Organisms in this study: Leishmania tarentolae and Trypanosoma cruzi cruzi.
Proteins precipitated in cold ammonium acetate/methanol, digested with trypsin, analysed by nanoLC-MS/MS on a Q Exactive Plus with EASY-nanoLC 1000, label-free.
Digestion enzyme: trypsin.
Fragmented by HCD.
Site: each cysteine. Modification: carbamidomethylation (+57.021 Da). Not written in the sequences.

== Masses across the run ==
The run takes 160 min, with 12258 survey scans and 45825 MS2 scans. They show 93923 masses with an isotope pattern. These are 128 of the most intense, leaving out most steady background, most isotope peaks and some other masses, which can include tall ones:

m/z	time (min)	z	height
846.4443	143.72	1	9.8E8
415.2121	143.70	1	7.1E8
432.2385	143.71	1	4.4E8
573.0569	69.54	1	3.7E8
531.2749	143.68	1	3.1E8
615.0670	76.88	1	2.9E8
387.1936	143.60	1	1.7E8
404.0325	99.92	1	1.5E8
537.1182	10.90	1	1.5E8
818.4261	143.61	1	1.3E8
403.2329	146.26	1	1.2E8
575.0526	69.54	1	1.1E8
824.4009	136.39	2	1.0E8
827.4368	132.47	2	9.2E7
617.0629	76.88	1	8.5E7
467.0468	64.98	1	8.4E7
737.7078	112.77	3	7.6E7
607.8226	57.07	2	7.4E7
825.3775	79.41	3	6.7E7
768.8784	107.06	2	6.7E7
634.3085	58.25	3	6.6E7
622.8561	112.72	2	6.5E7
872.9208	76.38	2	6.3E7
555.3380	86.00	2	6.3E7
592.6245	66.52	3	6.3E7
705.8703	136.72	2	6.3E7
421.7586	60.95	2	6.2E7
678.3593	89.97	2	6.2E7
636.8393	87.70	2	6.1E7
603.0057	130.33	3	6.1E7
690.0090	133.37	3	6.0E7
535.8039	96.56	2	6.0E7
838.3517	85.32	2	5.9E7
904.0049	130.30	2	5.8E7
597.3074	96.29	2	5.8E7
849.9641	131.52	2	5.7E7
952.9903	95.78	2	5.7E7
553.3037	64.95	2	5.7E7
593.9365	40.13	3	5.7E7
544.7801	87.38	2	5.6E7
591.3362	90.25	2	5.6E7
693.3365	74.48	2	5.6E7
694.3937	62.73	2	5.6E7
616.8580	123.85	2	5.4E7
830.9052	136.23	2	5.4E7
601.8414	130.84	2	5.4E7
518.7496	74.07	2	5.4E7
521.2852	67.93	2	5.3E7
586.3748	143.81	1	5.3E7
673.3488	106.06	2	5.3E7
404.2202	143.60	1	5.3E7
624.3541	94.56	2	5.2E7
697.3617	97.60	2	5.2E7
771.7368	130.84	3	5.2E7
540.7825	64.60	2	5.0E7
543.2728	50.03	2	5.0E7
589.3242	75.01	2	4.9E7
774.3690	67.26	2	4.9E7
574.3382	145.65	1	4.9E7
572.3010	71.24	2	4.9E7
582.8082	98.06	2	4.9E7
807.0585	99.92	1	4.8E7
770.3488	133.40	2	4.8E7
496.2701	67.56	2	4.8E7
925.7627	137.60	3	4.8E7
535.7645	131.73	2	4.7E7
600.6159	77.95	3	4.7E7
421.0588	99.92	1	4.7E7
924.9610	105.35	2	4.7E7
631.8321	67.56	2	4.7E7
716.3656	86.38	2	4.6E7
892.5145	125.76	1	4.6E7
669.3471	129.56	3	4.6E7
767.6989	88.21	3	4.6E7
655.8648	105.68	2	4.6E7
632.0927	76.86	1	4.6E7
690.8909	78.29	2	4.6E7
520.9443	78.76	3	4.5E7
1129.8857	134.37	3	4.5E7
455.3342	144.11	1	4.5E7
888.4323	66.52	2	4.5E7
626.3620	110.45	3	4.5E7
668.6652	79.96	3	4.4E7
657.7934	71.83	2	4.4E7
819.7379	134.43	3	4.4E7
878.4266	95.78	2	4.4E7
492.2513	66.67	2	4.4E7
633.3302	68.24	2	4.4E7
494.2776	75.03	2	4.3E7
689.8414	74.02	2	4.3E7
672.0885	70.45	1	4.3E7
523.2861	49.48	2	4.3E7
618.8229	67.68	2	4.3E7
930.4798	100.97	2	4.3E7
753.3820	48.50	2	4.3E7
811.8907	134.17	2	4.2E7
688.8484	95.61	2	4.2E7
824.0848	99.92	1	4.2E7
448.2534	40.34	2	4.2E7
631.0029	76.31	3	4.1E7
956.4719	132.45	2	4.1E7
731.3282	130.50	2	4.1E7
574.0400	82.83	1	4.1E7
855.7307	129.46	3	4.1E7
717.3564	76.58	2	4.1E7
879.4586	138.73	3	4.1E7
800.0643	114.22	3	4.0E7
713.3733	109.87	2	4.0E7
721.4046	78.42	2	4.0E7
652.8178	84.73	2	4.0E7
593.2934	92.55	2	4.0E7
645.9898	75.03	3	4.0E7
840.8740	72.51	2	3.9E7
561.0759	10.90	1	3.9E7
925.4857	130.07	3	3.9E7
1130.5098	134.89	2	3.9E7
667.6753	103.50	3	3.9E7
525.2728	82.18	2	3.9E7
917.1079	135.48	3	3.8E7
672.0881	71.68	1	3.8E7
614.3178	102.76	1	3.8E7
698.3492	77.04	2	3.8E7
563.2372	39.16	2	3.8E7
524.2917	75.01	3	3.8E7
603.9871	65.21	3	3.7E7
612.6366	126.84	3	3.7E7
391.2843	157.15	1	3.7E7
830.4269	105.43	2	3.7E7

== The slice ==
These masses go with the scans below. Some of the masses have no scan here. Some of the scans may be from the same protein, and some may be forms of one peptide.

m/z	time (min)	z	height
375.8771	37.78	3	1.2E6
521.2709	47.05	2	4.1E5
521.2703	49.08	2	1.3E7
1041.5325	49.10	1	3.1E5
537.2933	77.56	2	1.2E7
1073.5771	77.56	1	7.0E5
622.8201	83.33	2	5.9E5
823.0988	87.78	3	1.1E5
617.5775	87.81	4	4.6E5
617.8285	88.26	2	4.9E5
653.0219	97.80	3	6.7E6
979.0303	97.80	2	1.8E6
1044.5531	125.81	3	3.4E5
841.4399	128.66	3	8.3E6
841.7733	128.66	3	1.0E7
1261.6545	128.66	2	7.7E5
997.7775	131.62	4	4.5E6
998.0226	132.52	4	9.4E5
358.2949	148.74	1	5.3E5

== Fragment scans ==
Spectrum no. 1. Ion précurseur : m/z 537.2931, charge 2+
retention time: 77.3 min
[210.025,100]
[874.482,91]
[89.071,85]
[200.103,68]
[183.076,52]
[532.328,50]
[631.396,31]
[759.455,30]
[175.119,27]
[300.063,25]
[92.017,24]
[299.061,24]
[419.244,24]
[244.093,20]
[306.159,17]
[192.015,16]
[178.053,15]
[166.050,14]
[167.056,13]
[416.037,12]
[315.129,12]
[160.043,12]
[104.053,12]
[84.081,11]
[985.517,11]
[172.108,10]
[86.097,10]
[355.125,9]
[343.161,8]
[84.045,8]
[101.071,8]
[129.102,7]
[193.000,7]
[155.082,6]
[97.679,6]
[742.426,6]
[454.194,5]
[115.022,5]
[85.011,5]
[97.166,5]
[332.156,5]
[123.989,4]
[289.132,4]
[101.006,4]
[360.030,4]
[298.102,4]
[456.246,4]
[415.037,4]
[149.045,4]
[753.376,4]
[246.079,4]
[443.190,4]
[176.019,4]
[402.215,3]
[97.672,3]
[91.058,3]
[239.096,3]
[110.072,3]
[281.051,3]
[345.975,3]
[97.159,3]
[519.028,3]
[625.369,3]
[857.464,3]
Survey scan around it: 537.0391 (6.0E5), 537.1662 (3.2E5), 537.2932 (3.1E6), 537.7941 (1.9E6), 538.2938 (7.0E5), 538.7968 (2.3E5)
Shortlist:
1. AQDQVLLMR [99%]
Protein: G domain-containing protein (LtaPh_3232400, A0A640KQH9)
Interpreted peaks: 84.05 [Imm-Q-NH3] | 86.10 [Imm-L/I] | 101.07 [Imm-Q] | 104.05 [Imm-M] | 172.11 [a2] | 175.12 [y1] | 183.08 [b2-NH3] | 200.10 [b2] | 244.09 [int. QD] | 289.13 [y2-NH3] | 298.10 [b3-NH3] | 306.16 [y2] | 315.13 [b3] | 343.16 [int. DQV] | 402.22 [y3-NH3] | 419.24 [y3] | 443.19 [b4] | 456.25 [int. DQVL] | 532.33 [y4] | 631.40 [y5] | 742.43 [y6-NH3] | 759.46 [y6] | 874.48 [y7] | 985.52 [y8-NH3]

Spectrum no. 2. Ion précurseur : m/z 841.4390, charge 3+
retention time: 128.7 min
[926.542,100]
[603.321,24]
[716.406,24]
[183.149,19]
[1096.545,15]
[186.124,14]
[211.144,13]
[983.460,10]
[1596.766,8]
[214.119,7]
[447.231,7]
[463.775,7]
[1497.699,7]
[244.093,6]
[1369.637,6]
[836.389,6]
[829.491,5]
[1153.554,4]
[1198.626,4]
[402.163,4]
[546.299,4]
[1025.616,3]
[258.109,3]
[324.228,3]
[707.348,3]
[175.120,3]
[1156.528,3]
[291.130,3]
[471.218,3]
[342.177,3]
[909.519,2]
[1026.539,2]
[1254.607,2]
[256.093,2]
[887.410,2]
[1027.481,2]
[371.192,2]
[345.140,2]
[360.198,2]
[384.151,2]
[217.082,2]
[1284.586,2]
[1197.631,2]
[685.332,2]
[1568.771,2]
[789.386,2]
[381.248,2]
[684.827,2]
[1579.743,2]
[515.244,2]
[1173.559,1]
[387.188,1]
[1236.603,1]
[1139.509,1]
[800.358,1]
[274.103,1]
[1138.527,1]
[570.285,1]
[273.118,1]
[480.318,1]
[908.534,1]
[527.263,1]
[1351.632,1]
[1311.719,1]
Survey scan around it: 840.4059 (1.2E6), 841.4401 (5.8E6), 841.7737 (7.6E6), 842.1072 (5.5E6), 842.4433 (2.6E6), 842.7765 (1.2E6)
Shortlist:
1. NVQEVHEFLGTDQVPILGVSANR [99%]
Protein: G domain-containing protein (LtaPh_3232400, A0A640KQH9)
Interpreted peaks: 175.12 [y1] | 183.15 [int. PI-CO] | 186.12 [a2] | 211.14 [int. PI] | 214.12 [b2] | 217.08 [int. TD] | 244.09 [int. DQ] | 256.09 [int. GTD-H2O] | 258.11 [int. QE] | 273.12 [int. SAN] | 274.10 [int. GTD] | 324.23 [int. PIL] | 342.18 [b3] | 345.14 [int. TDQ] | 360.20 [y3] | 381.25 [int. PILG] | 387.19 [int. LGTD] | 402.16 [int. GTDQ] | 447.23 [y4] | 463.78 [y9^2+] | 471.22 [b4] | 480.32 [int. PILGV] | 527.26 [int. HEFL] | 546.30 [y5] | 570.29 [b5] | 603.32 [y6] | 707.35 [b6] | 716.41 [y7] | 829.49 [y8] | 836.39 [b7] | 908.53 [y9-H2O] | 909.52 [y9-NH3] | 926.54 [y9] | 983.46 [b8] | 1025.62 [y10] | 1026.54 [y19^2+] | 1096.55 [b9] | 1153.55 [b10] | 1236.60 [b11-H2O] | 1254.61 [b11] | 1351.63 [b12-H2O] | 1369.64 [b12] | 1497.70 [b13] | 1568.77 [a14] | 1579.74 [b14-NH3] | 1596.77 [b14]

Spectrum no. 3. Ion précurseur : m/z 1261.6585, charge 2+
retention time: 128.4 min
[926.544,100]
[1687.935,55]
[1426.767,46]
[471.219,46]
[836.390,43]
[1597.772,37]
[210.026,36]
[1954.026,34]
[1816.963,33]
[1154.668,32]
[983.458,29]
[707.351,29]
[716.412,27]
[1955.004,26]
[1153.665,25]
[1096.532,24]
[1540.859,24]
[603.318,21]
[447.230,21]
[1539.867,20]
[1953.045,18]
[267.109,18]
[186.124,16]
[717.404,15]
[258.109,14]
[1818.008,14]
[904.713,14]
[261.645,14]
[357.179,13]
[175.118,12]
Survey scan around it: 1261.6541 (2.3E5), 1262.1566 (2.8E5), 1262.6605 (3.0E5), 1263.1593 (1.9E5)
Same neutral mass as scan 2, in a different charge state and at about the same time. Shared peaks include that scan's b7, b8, b9, y1, y4, y6, y7 and y9.
Shortlist:
1. NVQEVHEFLGTDQVPILGVSANR [99%]
Protein: G domain-containing protein (LtaPh_3232400, A0A640KQH9)
Interpreted peaks: 175.12 [y1] | 186.12 [a2] | 258.11 [int. QE] | 267.11 [int. HE] | 357.18 [int. VQE] | 447.23 [y4] | 471.22 [b4] | 603.32 [y6] | 707.35 [b6] | 716.41 [y7] | 836.39 [b7] | 926.54 [y9] | 983.46 [b8] | 1096.53 [b9] | 1153.67 [y11] | 1154.67 [y11 isotope] | 1426.77 [y14] | 1539.87 [y15] | 1540.86 [y15 isotope] | 1953.05 [y18]

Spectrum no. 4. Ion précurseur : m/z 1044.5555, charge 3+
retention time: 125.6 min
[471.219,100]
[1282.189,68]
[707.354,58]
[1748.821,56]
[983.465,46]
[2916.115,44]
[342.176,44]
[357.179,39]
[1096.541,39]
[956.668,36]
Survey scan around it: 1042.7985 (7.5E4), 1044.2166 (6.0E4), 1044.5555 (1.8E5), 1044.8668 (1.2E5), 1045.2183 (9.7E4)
Shortlist:
1. NVQEVHEFLGTDQVPILGVSANRLQPNR as its M+1 isotope [60%]
Protein: G domain-containing protein (LtaPh_3232400, A0A640KQH9), if the peptide is right
Interpreted peaks: 342.18 [b3] | 357.18 [int. VQE] | 471.22 [b4] | 983.47 [b8] | 1096.54 [b9]

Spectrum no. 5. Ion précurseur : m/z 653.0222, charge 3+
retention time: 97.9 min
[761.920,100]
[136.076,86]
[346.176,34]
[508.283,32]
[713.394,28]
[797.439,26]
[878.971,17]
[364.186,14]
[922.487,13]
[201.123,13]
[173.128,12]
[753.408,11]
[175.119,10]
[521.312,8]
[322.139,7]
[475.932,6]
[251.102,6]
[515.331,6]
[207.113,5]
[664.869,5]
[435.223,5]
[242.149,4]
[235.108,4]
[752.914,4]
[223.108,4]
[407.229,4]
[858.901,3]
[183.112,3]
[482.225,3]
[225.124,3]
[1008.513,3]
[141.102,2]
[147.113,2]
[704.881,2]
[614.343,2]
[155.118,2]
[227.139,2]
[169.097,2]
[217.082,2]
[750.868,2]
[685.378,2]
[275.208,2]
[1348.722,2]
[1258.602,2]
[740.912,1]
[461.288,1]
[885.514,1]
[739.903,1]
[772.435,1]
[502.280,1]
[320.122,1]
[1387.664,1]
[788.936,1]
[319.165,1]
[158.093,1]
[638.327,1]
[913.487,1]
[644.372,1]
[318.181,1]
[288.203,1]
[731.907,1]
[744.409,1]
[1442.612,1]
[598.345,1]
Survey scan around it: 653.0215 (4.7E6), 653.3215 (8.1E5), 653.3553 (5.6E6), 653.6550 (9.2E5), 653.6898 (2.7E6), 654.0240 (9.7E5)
Shortlist:
1. LSYAPPTADRIQEVQLR [99%]
Protein: G domain-containing protein (LtaPh_3232400, A0A640KQH9)
Interpreted peaks: 136.08 [Imm-Y] | 141.10 [int. AP-CO] | 158.09 [y1-NH3] | 169.10 [int. AP] | 173.13 [a2] | 175.12 [y1] | 183.11 [b2-H2O] | 201.12 [b2] | 207.11 [int. YA-CO] | 223.11 [int. SY-CO] | 235.11 [int. YA] | 242.15 [int. IQ] | 251.10 [int. SY] | 288.20 [y2] | 322.14 [int. SYA] | 346.18 [b3-H2O] | 364.19 [b3] | 407.23 [a4] | 435.22 [b4] | 482.23 [int. PPTAD] | 515.33 [y4] | 521.31 [y8^2+] | 614.34 [y10^2+] | 638.33 [int. PPTADR] | 644.37 [y5] | 664.87 [y11^2+] | 704.88 [y12-NH3^2+] | 713.39 [y12^2+] | 752.91 [y13-H2O^2+] | 753.41 [y13-NH3^2+] | 761.92 [y13^2+] | 772.44 [y6] | 797.44 [y14^2+] | 878.97 [y15^2+] | 885.51 [y7] | 913.49 [y16-H2O^2+] | 922.49 [y16^2+]

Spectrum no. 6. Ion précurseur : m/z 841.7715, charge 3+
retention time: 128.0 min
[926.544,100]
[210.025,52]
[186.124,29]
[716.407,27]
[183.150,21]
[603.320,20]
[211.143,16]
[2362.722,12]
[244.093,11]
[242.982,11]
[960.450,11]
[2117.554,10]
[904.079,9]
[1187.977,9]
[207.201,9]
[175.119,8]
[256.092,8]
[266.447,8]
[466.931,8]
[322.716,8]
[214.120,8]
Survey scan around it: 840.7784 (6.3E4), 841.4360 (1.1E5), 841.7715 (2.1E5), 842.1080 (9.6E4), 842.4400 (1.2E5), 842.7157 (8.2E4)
Shortlist:
1. NVQEVHEFLGTDQVPILGVSANR as its M+1 isotope [60%]
Protein: G domain-containing protein (LtaPh_3232400, A0A640KQH9), if the peptide is right
Interpreted peaks: 175.12 [y1] | 183.15 [int. PI-CO] | 186.12 [a2] | 211.14 [int. PI] | 214.12 [b2] | 244.09 [int. DQ] | 603.32 [y6] | 716.41 [y7] | 926.54 [y9]

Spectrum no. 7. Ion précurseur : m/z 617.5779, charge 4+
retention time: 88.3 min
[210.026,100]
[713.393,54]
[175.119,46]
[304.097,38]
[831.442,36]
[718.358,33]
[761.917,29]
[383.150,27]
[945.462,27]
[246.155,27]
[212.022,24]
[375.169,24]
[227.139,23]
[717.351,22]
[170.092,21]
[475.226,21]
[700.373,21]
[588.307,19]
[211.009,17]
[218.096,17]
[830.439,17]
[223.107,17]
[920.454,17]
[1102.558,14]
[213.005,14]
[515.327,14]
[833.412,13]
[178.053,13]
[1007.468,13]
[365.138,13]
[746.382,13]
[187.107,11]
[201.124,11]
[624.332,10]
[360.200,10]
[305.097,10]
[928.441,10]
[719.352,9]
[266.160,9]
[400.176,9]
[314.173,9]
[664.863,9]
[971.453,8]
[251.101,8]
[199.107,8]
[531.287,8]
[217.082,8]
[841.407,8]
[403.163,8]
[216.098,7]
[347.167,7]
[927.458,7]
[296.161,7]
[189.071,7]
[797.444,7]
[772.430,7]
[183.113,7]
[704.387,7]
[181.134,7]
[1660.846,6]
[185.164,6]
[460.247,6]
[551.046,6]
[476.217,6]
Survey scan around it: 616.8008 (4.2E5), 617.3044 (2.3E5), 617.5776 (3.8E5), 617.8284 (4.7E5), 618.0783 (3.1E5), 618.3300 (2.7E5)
Against scan 5, this peptide measures about 510.24 Da heavier. Shared peaks include scan 5's y1, y4, y6, y11^2+, y12^2+, y13^2+ and y14^2+. Moved by the same mass: that scan's b4 to 945.46 (b8 here).
Shortlist:
1. NMHKLSYAPPTADRIQEVQLR [90%]
Protein: G domain-containing protein (LtaPh_3232400, A0A640KQH9)
Interpreted peaks: 175.12 [y1] | 218.10 [a2] | 296.16 [int. PPT] | 314.17 [y5-NH3^2+] | 365.14 [b3-H2O] | 383.15 [b3] | 515.33 [y4] | 624.33 [b5] | 664.86 [y11^2+] | 704.39 [y12-H2O^2+] | 713.39 [y12^2+] | 761.92 [y13^2+] | 772.43 [y6] | 797.44 [y14^2+] | 927.46 [b8-H2O] | 928.44 [b8-NH3] | 945.46 [b8]

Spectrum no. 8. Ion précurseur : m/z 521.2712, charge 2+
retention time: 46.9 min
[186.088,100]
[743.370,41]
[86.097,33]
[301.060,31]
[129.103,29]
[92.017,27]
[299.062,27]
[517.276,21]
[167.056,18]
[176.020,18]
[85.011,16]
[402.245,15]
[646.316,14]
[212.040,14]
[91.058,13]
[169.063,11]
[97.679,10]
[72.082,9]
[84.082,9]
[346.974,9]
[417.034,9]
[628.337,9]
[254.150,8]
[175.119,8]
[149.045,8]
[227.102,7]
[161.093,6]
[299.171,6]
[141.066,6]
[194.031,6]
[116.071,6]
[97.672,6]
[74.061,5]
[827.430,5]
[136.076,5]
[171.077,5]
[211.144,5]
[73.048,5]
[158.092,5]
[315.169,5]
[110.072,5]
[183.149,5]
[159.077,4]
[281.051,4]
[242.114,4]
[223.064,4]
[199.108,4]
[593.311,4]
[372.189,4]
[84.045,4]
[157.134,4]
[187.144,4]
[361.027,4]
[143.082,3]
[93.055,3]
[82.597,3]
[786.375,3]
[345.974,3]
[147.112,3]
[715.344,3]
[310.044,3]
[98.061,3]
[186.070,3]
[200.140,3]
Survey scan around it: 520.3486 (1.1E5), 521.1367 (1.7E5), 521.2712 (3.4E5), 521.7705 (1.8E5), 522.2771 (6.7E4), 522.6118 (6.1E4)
Shortlist:
1. ANLPEDGVAR [99%]
Protein: G domain-containing protein (LtaPh_3232400, A0A640KQH9)
Interpreted peaks: 72.08 [Imm-V] | 84.05 [Imm-E-H2O] | 86.10 [Imm-L/I] | 158.09 [a2] | 169.06 [b2-NH3] | 175.12 [y1] | 186.09 [b2] | 299.17 [b3] | 372.19 [y7^2+] | 402.25 [y4] | 517.28 [y5] | 646.32 [y6] | 743.37 [y7]

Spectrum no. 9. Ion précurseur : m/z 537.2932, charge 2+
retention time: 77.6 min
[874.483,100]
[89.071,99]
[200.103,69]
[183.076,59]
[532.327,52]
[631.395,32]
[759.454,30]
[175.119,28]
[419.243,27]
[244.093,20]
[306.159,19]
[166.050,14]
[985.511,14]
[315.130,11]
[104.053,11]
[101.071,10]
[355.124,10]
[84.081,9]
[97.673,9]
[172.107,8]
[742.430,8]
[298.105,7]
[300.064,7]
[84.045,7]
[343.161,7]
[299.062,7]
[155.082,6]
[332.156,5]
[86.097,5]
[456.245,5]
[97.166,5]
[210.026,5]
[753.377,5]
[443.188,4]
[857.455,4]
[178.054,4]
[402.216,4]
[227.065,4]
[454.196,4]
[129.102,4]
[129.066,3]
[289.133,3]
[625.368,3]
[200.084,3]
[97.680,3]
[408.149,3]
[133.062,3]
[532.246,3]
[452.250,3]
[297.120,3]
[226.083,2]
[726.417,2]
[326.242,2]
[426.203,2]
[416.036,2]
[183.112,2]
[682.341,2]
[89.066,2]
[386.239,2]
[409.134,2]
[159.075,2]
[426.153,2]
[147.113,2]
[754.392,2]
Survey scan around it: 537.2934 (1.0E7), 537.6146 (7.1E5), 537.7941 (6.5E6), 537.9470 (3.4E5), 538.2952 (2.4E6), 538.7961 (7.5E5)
The same precursor as scan 1 and at about the same time. Shared peaks include that scan's b4, y1, y2, y3, y4, y5, y6 and y7.
Shortlist:
1. AQDQVLLMR [99%]
Protein: G domain-containing protein (LtaPh_3232400, A0A640KQH9)
Interpreted peaks: 84.05 [Imm-Q-NH3] | 86.10 [Imm-L/I] | 101.07 [Imm-Q] | 104.05 [Imm-M] | 172.11 [a2] | 175.12 [y1] | 183.08 [b2-NH3] | 200.10 [b2] | 244.09 [int. QD] | 289.13 [y2-NH3] | 297.12 [b3-H2O] | 298.11 [b3-NH3] | 306.16 [y2] | 315.13 [b3] | 326.24 [int. VLL] | 343.16 [int. DQV] | 402.22 [y3-NH3] | 419.24 [y3] | 443.19 [b4] | 456.25 [int. DQVL] | 532.33 [y4] | 631.40 [y5] | 742.43 [y6-NH3] | 759.45 [y6] | 857.46 [y7-NH3] | 874.48 [y7] | 985.51 [y8-NH3]
Likely also present: KSAVPAATMATEFSAK (3+), giving 147.11 [y1] | 386.24 [b4] | 452.25 [y4] | 625.37 [b7] | 682.34 [y6] | 726.42 [b8] | 753.38 [y7]

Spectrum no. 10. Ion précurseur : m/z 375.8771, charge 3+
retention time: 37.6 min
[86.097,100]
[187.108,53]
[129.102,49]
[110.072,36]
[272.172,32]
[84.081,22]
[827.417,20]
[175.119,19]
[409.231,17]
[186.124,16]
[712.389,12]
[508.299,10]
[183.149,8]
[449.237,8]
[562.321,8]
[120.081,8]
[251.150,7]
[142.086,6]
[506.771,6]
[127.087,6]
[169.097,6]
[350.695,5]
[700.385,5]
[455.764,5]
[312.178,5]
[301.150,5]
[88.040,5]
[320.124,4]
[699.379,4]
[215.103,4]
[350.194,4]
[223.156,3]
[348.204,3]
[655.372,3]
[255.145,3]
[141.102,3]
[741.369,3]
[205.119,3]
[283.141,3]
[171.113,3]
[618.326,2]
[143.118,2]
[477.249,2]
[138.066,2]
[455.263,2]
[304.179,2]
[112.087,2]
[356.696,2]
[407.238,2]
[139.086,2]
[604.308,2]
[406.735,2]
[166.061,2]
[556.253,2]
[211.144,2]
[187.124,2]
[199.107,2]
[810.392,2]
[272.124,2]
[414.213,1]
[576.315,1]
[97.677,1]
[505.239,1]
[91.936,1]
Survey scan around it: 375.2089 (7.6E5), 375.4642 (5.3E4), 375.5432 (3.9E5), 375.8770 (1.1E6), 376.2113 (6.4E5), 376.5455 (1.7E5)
Shortlist:
1. IGKDGFVHPR [99%]
Protein: G domain-containing protein (LtaPh_3232400, A0A640KQH9)
Interpreted peaks: 84.08 [Imm-K-NH3] | 86.10 [Imm-L/I] | 88.04 [Imm-D] | 110.07 [Imm-H] | 112.09 [Imm-R-NH3] | 120.08 [Imm-F] | 141.10 [b3-H2O^2+] | 143.12 [a2] | 171.11 [b2] | 175.12 [y1] | 186.12 [int. GK] | 199.11 [b4-NH3^2+] | 205.12 [y3^2+] | 255.15 [y2-NH3] | 272.17 [y2] | 301.15 [b6-NH3^2+] | 320.12 [int. DGF] | 350.19 [b7-H2O^2+] | 356.70 [y6^2+] | 409.23 [y3] | 414.21 [y7^2+] | 506.77 [y9^2+] | 508.30 [y4] | 618.33 [b6] | 655.37 [y5] | 699.38 [b7-H2O] | 712.39 [y6] | 810.39 [y7-NH3] | 827.42 [y7]

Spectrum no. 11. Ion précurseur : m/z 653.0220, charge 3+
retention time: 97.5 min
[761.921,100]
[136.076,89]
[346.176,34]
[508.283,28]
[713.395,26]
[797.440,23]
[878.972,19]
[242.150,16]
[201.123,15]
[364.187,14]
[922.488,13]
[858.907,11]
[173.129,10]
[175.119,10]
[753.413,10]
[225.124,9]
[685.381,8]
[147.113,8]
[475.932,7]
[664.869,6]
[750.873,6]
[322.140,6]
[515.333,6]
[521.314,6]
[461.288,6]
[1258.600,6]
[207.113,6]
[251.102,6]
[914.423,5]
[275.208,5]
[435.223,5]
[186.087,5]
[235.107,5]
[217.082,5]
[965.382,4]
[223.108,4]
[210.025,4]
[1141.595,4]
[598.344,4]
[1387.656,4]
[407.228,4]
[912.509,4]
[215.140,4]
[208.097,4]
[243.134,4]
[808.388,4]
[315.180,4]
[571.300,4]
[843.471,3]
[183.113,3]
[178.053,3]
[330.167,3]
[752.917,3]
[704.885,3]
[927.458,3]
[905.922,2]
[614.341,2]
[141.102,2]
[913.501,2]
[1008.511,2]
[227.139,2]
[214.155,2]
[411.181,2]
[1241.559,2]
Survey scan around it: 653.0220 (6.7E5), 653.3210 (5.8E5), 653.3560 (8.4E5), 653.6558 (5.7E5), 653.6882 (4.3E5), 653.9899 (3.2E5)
Same precursor as scan 5 and at about the same time. Recurring here: scan 5's y8^2+, y10^2+, y11^2+, y12^2+, y13^2+, y14^2+, y15^2+ and y16^2+.
Shortlist:
1. LSYAPPTADRIQEVQLR [99%]
Protein: G domain-containing protein (LtaPh_3232400, A0A640KQH9)
Interpreted peaks: 136.08 [Imm-Y] | 173.13 [a2] | 175.12 [y1] | 183.11 [b2-H2O] | 201.12 [b2] | 207.11 [int. YA-CO] | 214.16 [int. IQ-CO] | 223.11 [int. SY-CO] | 235.11 [int. YA] | 242.15 [int. IQ] | 251.10 [int. SY] | 322.14 [int. SYA] | 346.18 [b3-H2O] | 364.19 [b3] | 407.23 [a4] | 435.22 [b4] | 515.33 [y4] | 521.31 [y8^2+] | 614.34 [y10^2+] | 664.87 [y11^2+] | 704.89 [y12-NH3^2+] | 713.40 [y12^2+] | 752.92 [y13-H2O^2+] | 753.41 [y13-NH3^2+] | 761.92 [y13^2+] | 797.44 [y14^2+] | 878.97 [y15^2+] | 922.49 [y16^2+]

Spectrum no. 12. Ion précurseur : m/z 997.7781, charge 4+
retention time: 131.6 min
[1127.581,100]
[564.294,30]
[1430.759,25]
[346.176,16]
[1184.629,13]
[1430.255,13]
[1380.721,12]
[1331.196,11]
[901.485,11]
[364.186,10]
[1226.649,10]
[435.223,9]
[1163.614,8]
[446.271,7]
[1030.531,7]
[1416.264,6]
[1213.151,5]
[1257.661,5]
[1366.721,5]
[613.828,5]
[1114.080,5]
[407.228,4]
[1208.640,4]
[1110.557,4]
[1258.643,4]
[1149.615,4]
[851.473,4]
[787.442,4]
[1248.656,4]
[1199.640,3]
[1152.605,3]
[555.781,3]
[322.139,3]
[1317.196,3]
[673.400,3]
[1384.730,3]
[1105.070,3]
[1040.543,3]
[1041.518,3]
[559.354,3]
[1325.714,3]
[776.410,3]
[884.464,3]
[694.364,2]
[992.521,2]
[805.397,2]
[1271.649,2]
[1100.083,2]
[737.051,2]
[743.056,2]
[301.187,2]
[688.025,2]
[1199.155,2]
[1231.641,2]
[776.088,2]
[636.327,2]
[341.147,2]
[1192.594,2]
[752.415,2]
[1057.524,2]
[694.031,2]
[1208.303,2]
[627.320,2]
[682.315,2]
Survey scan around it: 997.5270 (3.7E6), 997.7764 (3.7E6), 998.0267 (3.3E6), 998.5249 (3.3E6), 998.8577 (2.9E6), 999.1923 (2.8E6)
Shortlist:
1. LSYAPPTADRIQEVQLRYPVESFVVPENNNISLAR as its M+2 isotope [90%]
Protein: G domain-containing protein (LtaPh_3232400, A0A640KQH9)
Interpreted peaks: 322.14 [int. SYA] | 341.15 [int. PEN] | 346.18 [b3-H2O] | 364.19 [b3] | 407.23 [a4] | 435.22 [b4] | 446.27 [y4] | 555.78 [y10-NH3^2+] | 559.35 [y5] | 564.29 [y10^2+] | 613.83 [y11^2+] | 673.40 [y6] | 682.32 [int. PENNNI] | 787.44 [y7] | 884.46 [y8-NH3] | 901.49 [y8] | 1030.53 [y9] | 1100.08 [b19^2+] | 1110.56 [y10-NH3] | 1127.58 [y10] | 1149.62 [b20^2+] | 1184.63 [y31^3+] | 1208.30 [y32^3+] | 1208.64 [y11-H2O] | 1226.65 [y11] | 1248.66 [b22-H2O^2+] | 1257.66 [b22^2+] | 1325.71 [y12] | 1331.20 [b23^2+] | 1380.72 [b24^2+] | 1430.26 [b25^2+] | 1430.76 [b25^2+ isotope]

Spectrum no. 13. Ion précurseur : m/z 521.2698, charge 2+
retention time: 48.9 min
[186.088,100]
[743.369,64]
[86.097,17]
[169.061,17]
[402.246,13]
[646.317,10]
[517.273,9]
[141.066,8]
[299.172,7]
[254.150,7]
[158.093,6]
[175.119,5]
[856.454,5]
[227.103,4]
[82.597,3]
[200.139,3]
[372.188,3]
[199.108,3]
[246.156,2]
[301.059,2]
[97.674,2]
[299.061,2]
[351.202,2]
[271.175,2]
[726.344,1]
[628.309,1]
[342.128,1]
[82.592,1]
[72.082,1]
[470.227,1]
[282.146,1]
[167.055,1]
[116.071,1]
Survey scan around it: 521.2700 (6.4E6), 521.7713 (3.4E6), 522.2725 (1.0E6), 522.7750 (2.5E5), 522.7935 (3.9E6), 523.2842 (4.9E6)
The same precursor as scan 8, but 2 min later. Recurring here: scan 8's b2, b3, y1, y4, y5, y6, y7 and y7^2+.
Shortlist:
1. ANLPEDGVAR [99%]
Protein: G domain-containing protein (LtaPh_3232400, A0A640KQH9)
Interpreted peaks: 72.08 [Imm-V] | 86.10 [Imm-L/I] | 158.09 [a2] | 169.06 [b2-NH3] | 175.12 [y1] | 186.09 [b2] | 199.11 [int. PE-CO] | 227.10 [int. PE] | 246.16 [y2] | 271.18 [a3] | 282.15 [b3-NH3] | 299.17 [b3] | 342.13 [int. PED] | 372.19 [y7^2+] | 402.25 [y4] | 517.27 [y5] | 628.31 [y6-H2O] | 646.32 [y6] | 726.34 [y7-NH3] | 743.37 [y7] | 856.45 [y8]

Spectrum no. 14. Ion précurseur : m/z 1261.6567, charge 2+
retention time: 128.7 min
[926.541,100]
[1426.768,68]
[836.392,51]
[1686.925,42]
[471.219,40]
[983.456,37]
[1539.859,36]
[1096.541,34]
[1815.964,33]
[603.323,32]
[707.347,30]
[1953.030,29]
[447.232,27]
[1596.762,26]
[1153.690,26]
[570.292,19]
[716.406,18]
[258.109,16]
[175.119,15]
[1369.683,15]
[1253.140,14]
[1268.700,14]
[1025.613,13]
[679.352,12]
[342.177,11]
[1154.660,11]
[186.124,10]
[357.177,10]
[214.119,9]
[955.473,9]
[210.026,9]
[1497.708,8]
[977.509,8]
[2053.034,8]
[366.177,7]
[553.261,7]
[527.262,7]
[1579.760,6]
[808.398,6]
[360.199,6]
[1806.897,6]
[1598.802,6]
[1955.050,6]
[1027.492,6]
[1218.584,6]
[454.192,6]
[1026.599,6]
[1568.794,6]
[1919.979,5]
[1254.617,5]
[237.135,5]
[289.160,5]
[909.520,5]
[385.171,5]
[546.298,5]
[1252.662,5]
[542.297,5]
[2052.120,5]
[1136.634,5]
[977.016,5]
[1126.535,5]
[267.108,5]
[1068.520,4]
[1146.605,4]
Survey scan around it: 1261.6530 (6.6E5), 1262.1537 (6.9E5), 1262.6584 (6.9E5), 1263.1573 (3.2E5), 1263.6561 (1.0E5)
The same precursor as scan 3 and at about the same time. Recurring here: that scan's y4, y6, y7, y9, y11, y14, y15 and y18.
Shortlist:
1. NVQEVHEFLGTDQVPILGVSANR [99%]
Protein: G domain-containing protein (LtaPh_3232400, A0A640KQH9)
Interpreted peaks: 175.12 [y1] | 186.12 [a2] | 214.12 [b2] | 237.14 [int. VH] | 258.11 [int. QE] | 267.11 [int. HE] | 289.16 [y2] | 342.18 [b3] | 357.18 [int. VQE] | 360.20 [y3] | 366.18 [int. EVH] | 447.23 [y4] | 454.19 [b4-NH3] | 471.22 [b4] | 527.26 [int. HEFL] | 542.30 [a5] | 546.30 [y5] | 553.26 [b5-NH3] | 570.29 [b5] | 603.32 [y6] | 679.35 [a6] | 707.35 [b6] | 716.41 [y7] | 808.40 [a7] | 836.39 [b7] | 909.52 [y9-NH3] | 926.54 [y9] | 977.02 [y18^2+] | 977.51 [y18^2+ isotope] | 983.46 [b8] | 1025.61 [y10] | 1096.54 [b9] | 1136.63 [y11-NH3] | 1146.61 [y21-NH3^2+] | 1153.69 [y11] | 1252.66 [precursor-H2O^2+] | 1253.14 [precursor-NH3^2+] | 1254.62 [b11] | 1268.70 [y12] | 1426.77 [y14] | 1497.71 [b13] | 1539.86 [y15] | 1579.76 [b14-NH3] | 1596.76 [b14] | 1686.93 [y16] | 1806.90 [b16] | 1815.96 [y17] | 1919.98 [b17] | 1953.03 [y18] | 2052.12 [y19]

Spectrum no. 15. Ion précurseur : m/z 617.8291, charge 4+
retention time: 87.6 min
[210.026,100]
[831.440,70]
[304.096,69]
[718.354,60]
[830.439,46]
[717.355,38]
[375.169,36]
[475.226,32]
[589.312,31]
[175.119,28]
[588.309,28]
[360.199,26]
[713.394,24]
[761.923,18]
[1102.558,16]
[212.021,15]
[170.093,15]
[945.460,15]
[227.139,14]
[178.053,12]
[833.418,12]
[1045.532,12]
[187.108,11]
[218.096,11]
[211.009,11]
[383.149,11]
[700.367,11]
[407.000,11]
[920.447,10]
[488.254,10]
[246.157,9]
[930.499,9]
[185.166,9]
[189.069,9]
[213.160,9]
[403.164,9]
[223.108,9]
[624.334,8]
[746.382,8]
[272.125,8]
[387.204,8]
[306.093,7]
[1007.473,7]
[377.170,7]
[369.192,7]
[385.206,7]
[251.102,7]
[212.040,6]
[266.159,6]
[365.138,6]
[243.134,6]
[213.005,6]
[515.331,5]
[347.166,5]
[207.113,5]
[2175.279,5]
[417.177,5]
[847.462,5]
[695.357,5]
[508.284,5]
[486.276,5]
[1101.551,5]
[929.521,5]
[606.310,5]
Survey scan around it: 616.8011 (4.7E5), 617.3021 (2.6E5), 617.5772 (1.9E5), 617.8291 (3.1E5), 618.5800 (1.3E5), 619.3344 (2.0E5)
Shortlist:
1. NMHKLSYAPPTADRIQEVQLR as its M+1 isotope [90%]
Protein: G domain-containing protein (LtaPh_3232400, A0A640KQH9)
Interpreted peaks: 175.12 [y1] | 218.10 [a2] | 365.14 [b3-H2O] | 383.15 [b3] | 508.28 [y13^3+] | 515.33 [y4] | 624.33 [b5] | 713.39 [y12^2+] | 761.92 [y13^2+] | 945.46 [b8]

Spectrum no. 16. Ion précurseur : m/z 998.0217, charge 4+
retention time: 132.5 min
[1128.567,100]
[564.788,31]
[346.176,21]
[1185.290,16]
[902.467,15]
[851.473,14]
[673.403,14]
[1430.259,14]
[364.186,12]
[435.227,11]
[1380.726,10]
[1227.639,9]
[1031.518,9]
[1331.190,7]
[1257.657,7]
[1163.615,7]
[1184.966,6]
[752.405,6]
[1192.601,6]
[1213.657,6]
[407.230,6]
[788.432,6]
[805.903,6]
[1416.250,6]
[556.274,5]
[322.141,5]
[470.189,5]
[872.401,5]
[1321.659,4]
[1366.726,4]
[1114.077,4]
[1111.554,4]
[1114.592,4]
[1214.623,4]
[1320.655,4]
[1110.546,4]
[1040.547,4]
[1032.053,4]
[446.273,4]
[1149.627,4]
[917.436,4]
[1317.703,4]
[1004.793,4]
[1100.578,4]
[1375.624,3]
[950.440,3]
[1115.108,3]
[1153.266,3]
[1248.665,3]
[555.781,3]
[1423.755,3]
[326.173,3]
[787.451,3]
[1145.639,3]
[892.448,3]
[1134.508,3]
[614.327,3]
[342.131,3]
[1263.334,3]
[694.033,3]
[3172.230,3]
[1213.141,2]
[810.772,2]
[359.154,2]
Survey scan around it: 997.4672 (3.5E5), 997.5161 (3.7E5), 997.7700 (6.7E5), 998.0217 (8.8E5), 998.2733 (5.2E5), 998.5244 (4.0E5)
Shortlist:
1. LSYAPPTADRIQEVQLRYPVESFVVPENN(deam)NISLAR as its M+2 isotope [80%]
2. LSYAPPTADRIQEVQLRYPVESFVVPEN(deam)NNISLAR as its M+2 isotope [10%]
Protein: G domain-containing protein (LtaPh_3232400, A0A640KQH9)
Interpreted peaks (best match): 322.14 [int. SYA] | 326.17 [int. PVE] | 346.18 [b3-H2O] | 364.19 [b3] | 407.23 [a4] | 435.23 [b4] | 446.27 [y4] | 555.78 [y10-H2O^2+] | 556.27 [y10-NH3^2+] | 564.79 [y10^2+] | 614.33 [y11^2+] | 673.40 [y6] | 788.43 [y7] | 902.47 [y8] | 1031.52 [y9] | 1110.55 [y10-H2O] | 1111.55 [y10-NH3] | 1128.57 [y10] | 1149.63 [b20^2+] | 1184.97 [y31^3+] | 1185.29 [y31^3+ isotope] | 1214.62 [y21-H2O^2+] | 1227.64 [y11] | 1248.67 [b22-H2O^2+] | 1257.66 [b22^2+] | 1331.19 [b23^2+] | 1380.73 [b24^2+] | 1430.26 [b25^2+]

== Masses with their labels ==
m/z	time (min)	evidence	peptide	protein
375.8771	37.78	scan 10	IGKDGFVHPR	G domain-containing protein (A0A640KQH9)
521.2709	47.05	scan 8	ANLPEDGVAR	G domain-containing protein (A0A640KQH9)
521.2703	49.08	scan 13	ANLPEDGVAR	G domain-containing protein (A0A640KQH9)
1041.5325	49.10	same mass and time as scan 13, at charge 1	ANLPEDGVAR	G domain-containing protein (A0A640KQH9)
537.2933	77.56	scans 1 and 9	AQDQVLLMR	G domain-containing protein (A0A640KQH9)
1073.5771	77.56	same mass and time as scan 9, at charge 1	AQDQVLLMR	G domain-containing protein (A0A640KQH9)
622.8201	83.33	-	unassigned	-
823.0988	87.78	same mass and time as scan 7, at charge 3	NMHKLSYAPPTADRIQEVQLR	G domain-containing protein (A0A640KQH9)
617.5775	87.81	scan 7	NMHKLSYAPPTADRIQEVQLR	G domain-containing protein (A0A640KQH9)
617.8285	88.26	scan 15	NMHKLSYAPPTADRIQEVQLR as its M+1 isotope	G domain-containing protein (A0A640KQH9)
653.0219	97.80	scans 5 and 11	LSYAPPTADRIQEVQLR	G domain-containing protein (A0A640KQH9)
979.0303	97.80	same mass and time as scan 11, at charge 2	LSYAPPTADRIQEVQLR	G domain-containing protein (A0A640KQH9)
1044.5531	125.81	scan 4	NVQEVHEFLGTDQVPILGVSANRLQPNR as its M+1 isotope (uncertain)	G domain-containing protein (A0A640KQH9), if the peptide is right
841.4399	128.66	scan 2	NVQEVHEFLGTDQVPILGVSANR	G domain-containing protein (A0A640KQH9)
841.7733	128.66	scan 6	NVQEVHEFLGTDQVPILGVSANR as its M+1 isotope (uncertain)	G domain-containing protein (A0A640KQH9), if the peptide is right
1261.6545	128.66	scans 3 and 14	NVQEVHEFLGTDQVPILGVSANR	G domain-containing protein (A0A640KQH9)
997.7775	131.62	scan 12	LSYAPPTADRIQEVQLRYPVESFVVPENNNISLAR as its M+2 isotope	G domain-containing protein (A0A640KQH9)
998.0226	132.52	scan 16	LSYAPPTADRIQEVQLRYPVESFVVPENN(deam)NISLAR as its M+2 isotope (uncertain)	G domain-containing protein (A0A640KQH9)
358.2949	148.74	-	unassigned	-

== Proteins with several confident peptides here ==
- Scans 1, 2, 3, 5, 7, 8, 9, 10, 11, 12, 13, 14, 15 and 16: 7 peptides of G domain-containing protein (LtaPh_3232400, A0A640KQH9). These scans cover residues 233-242, 248-289 and 323-361 of its 774 residues. Scans 4 and 6 may belong here too.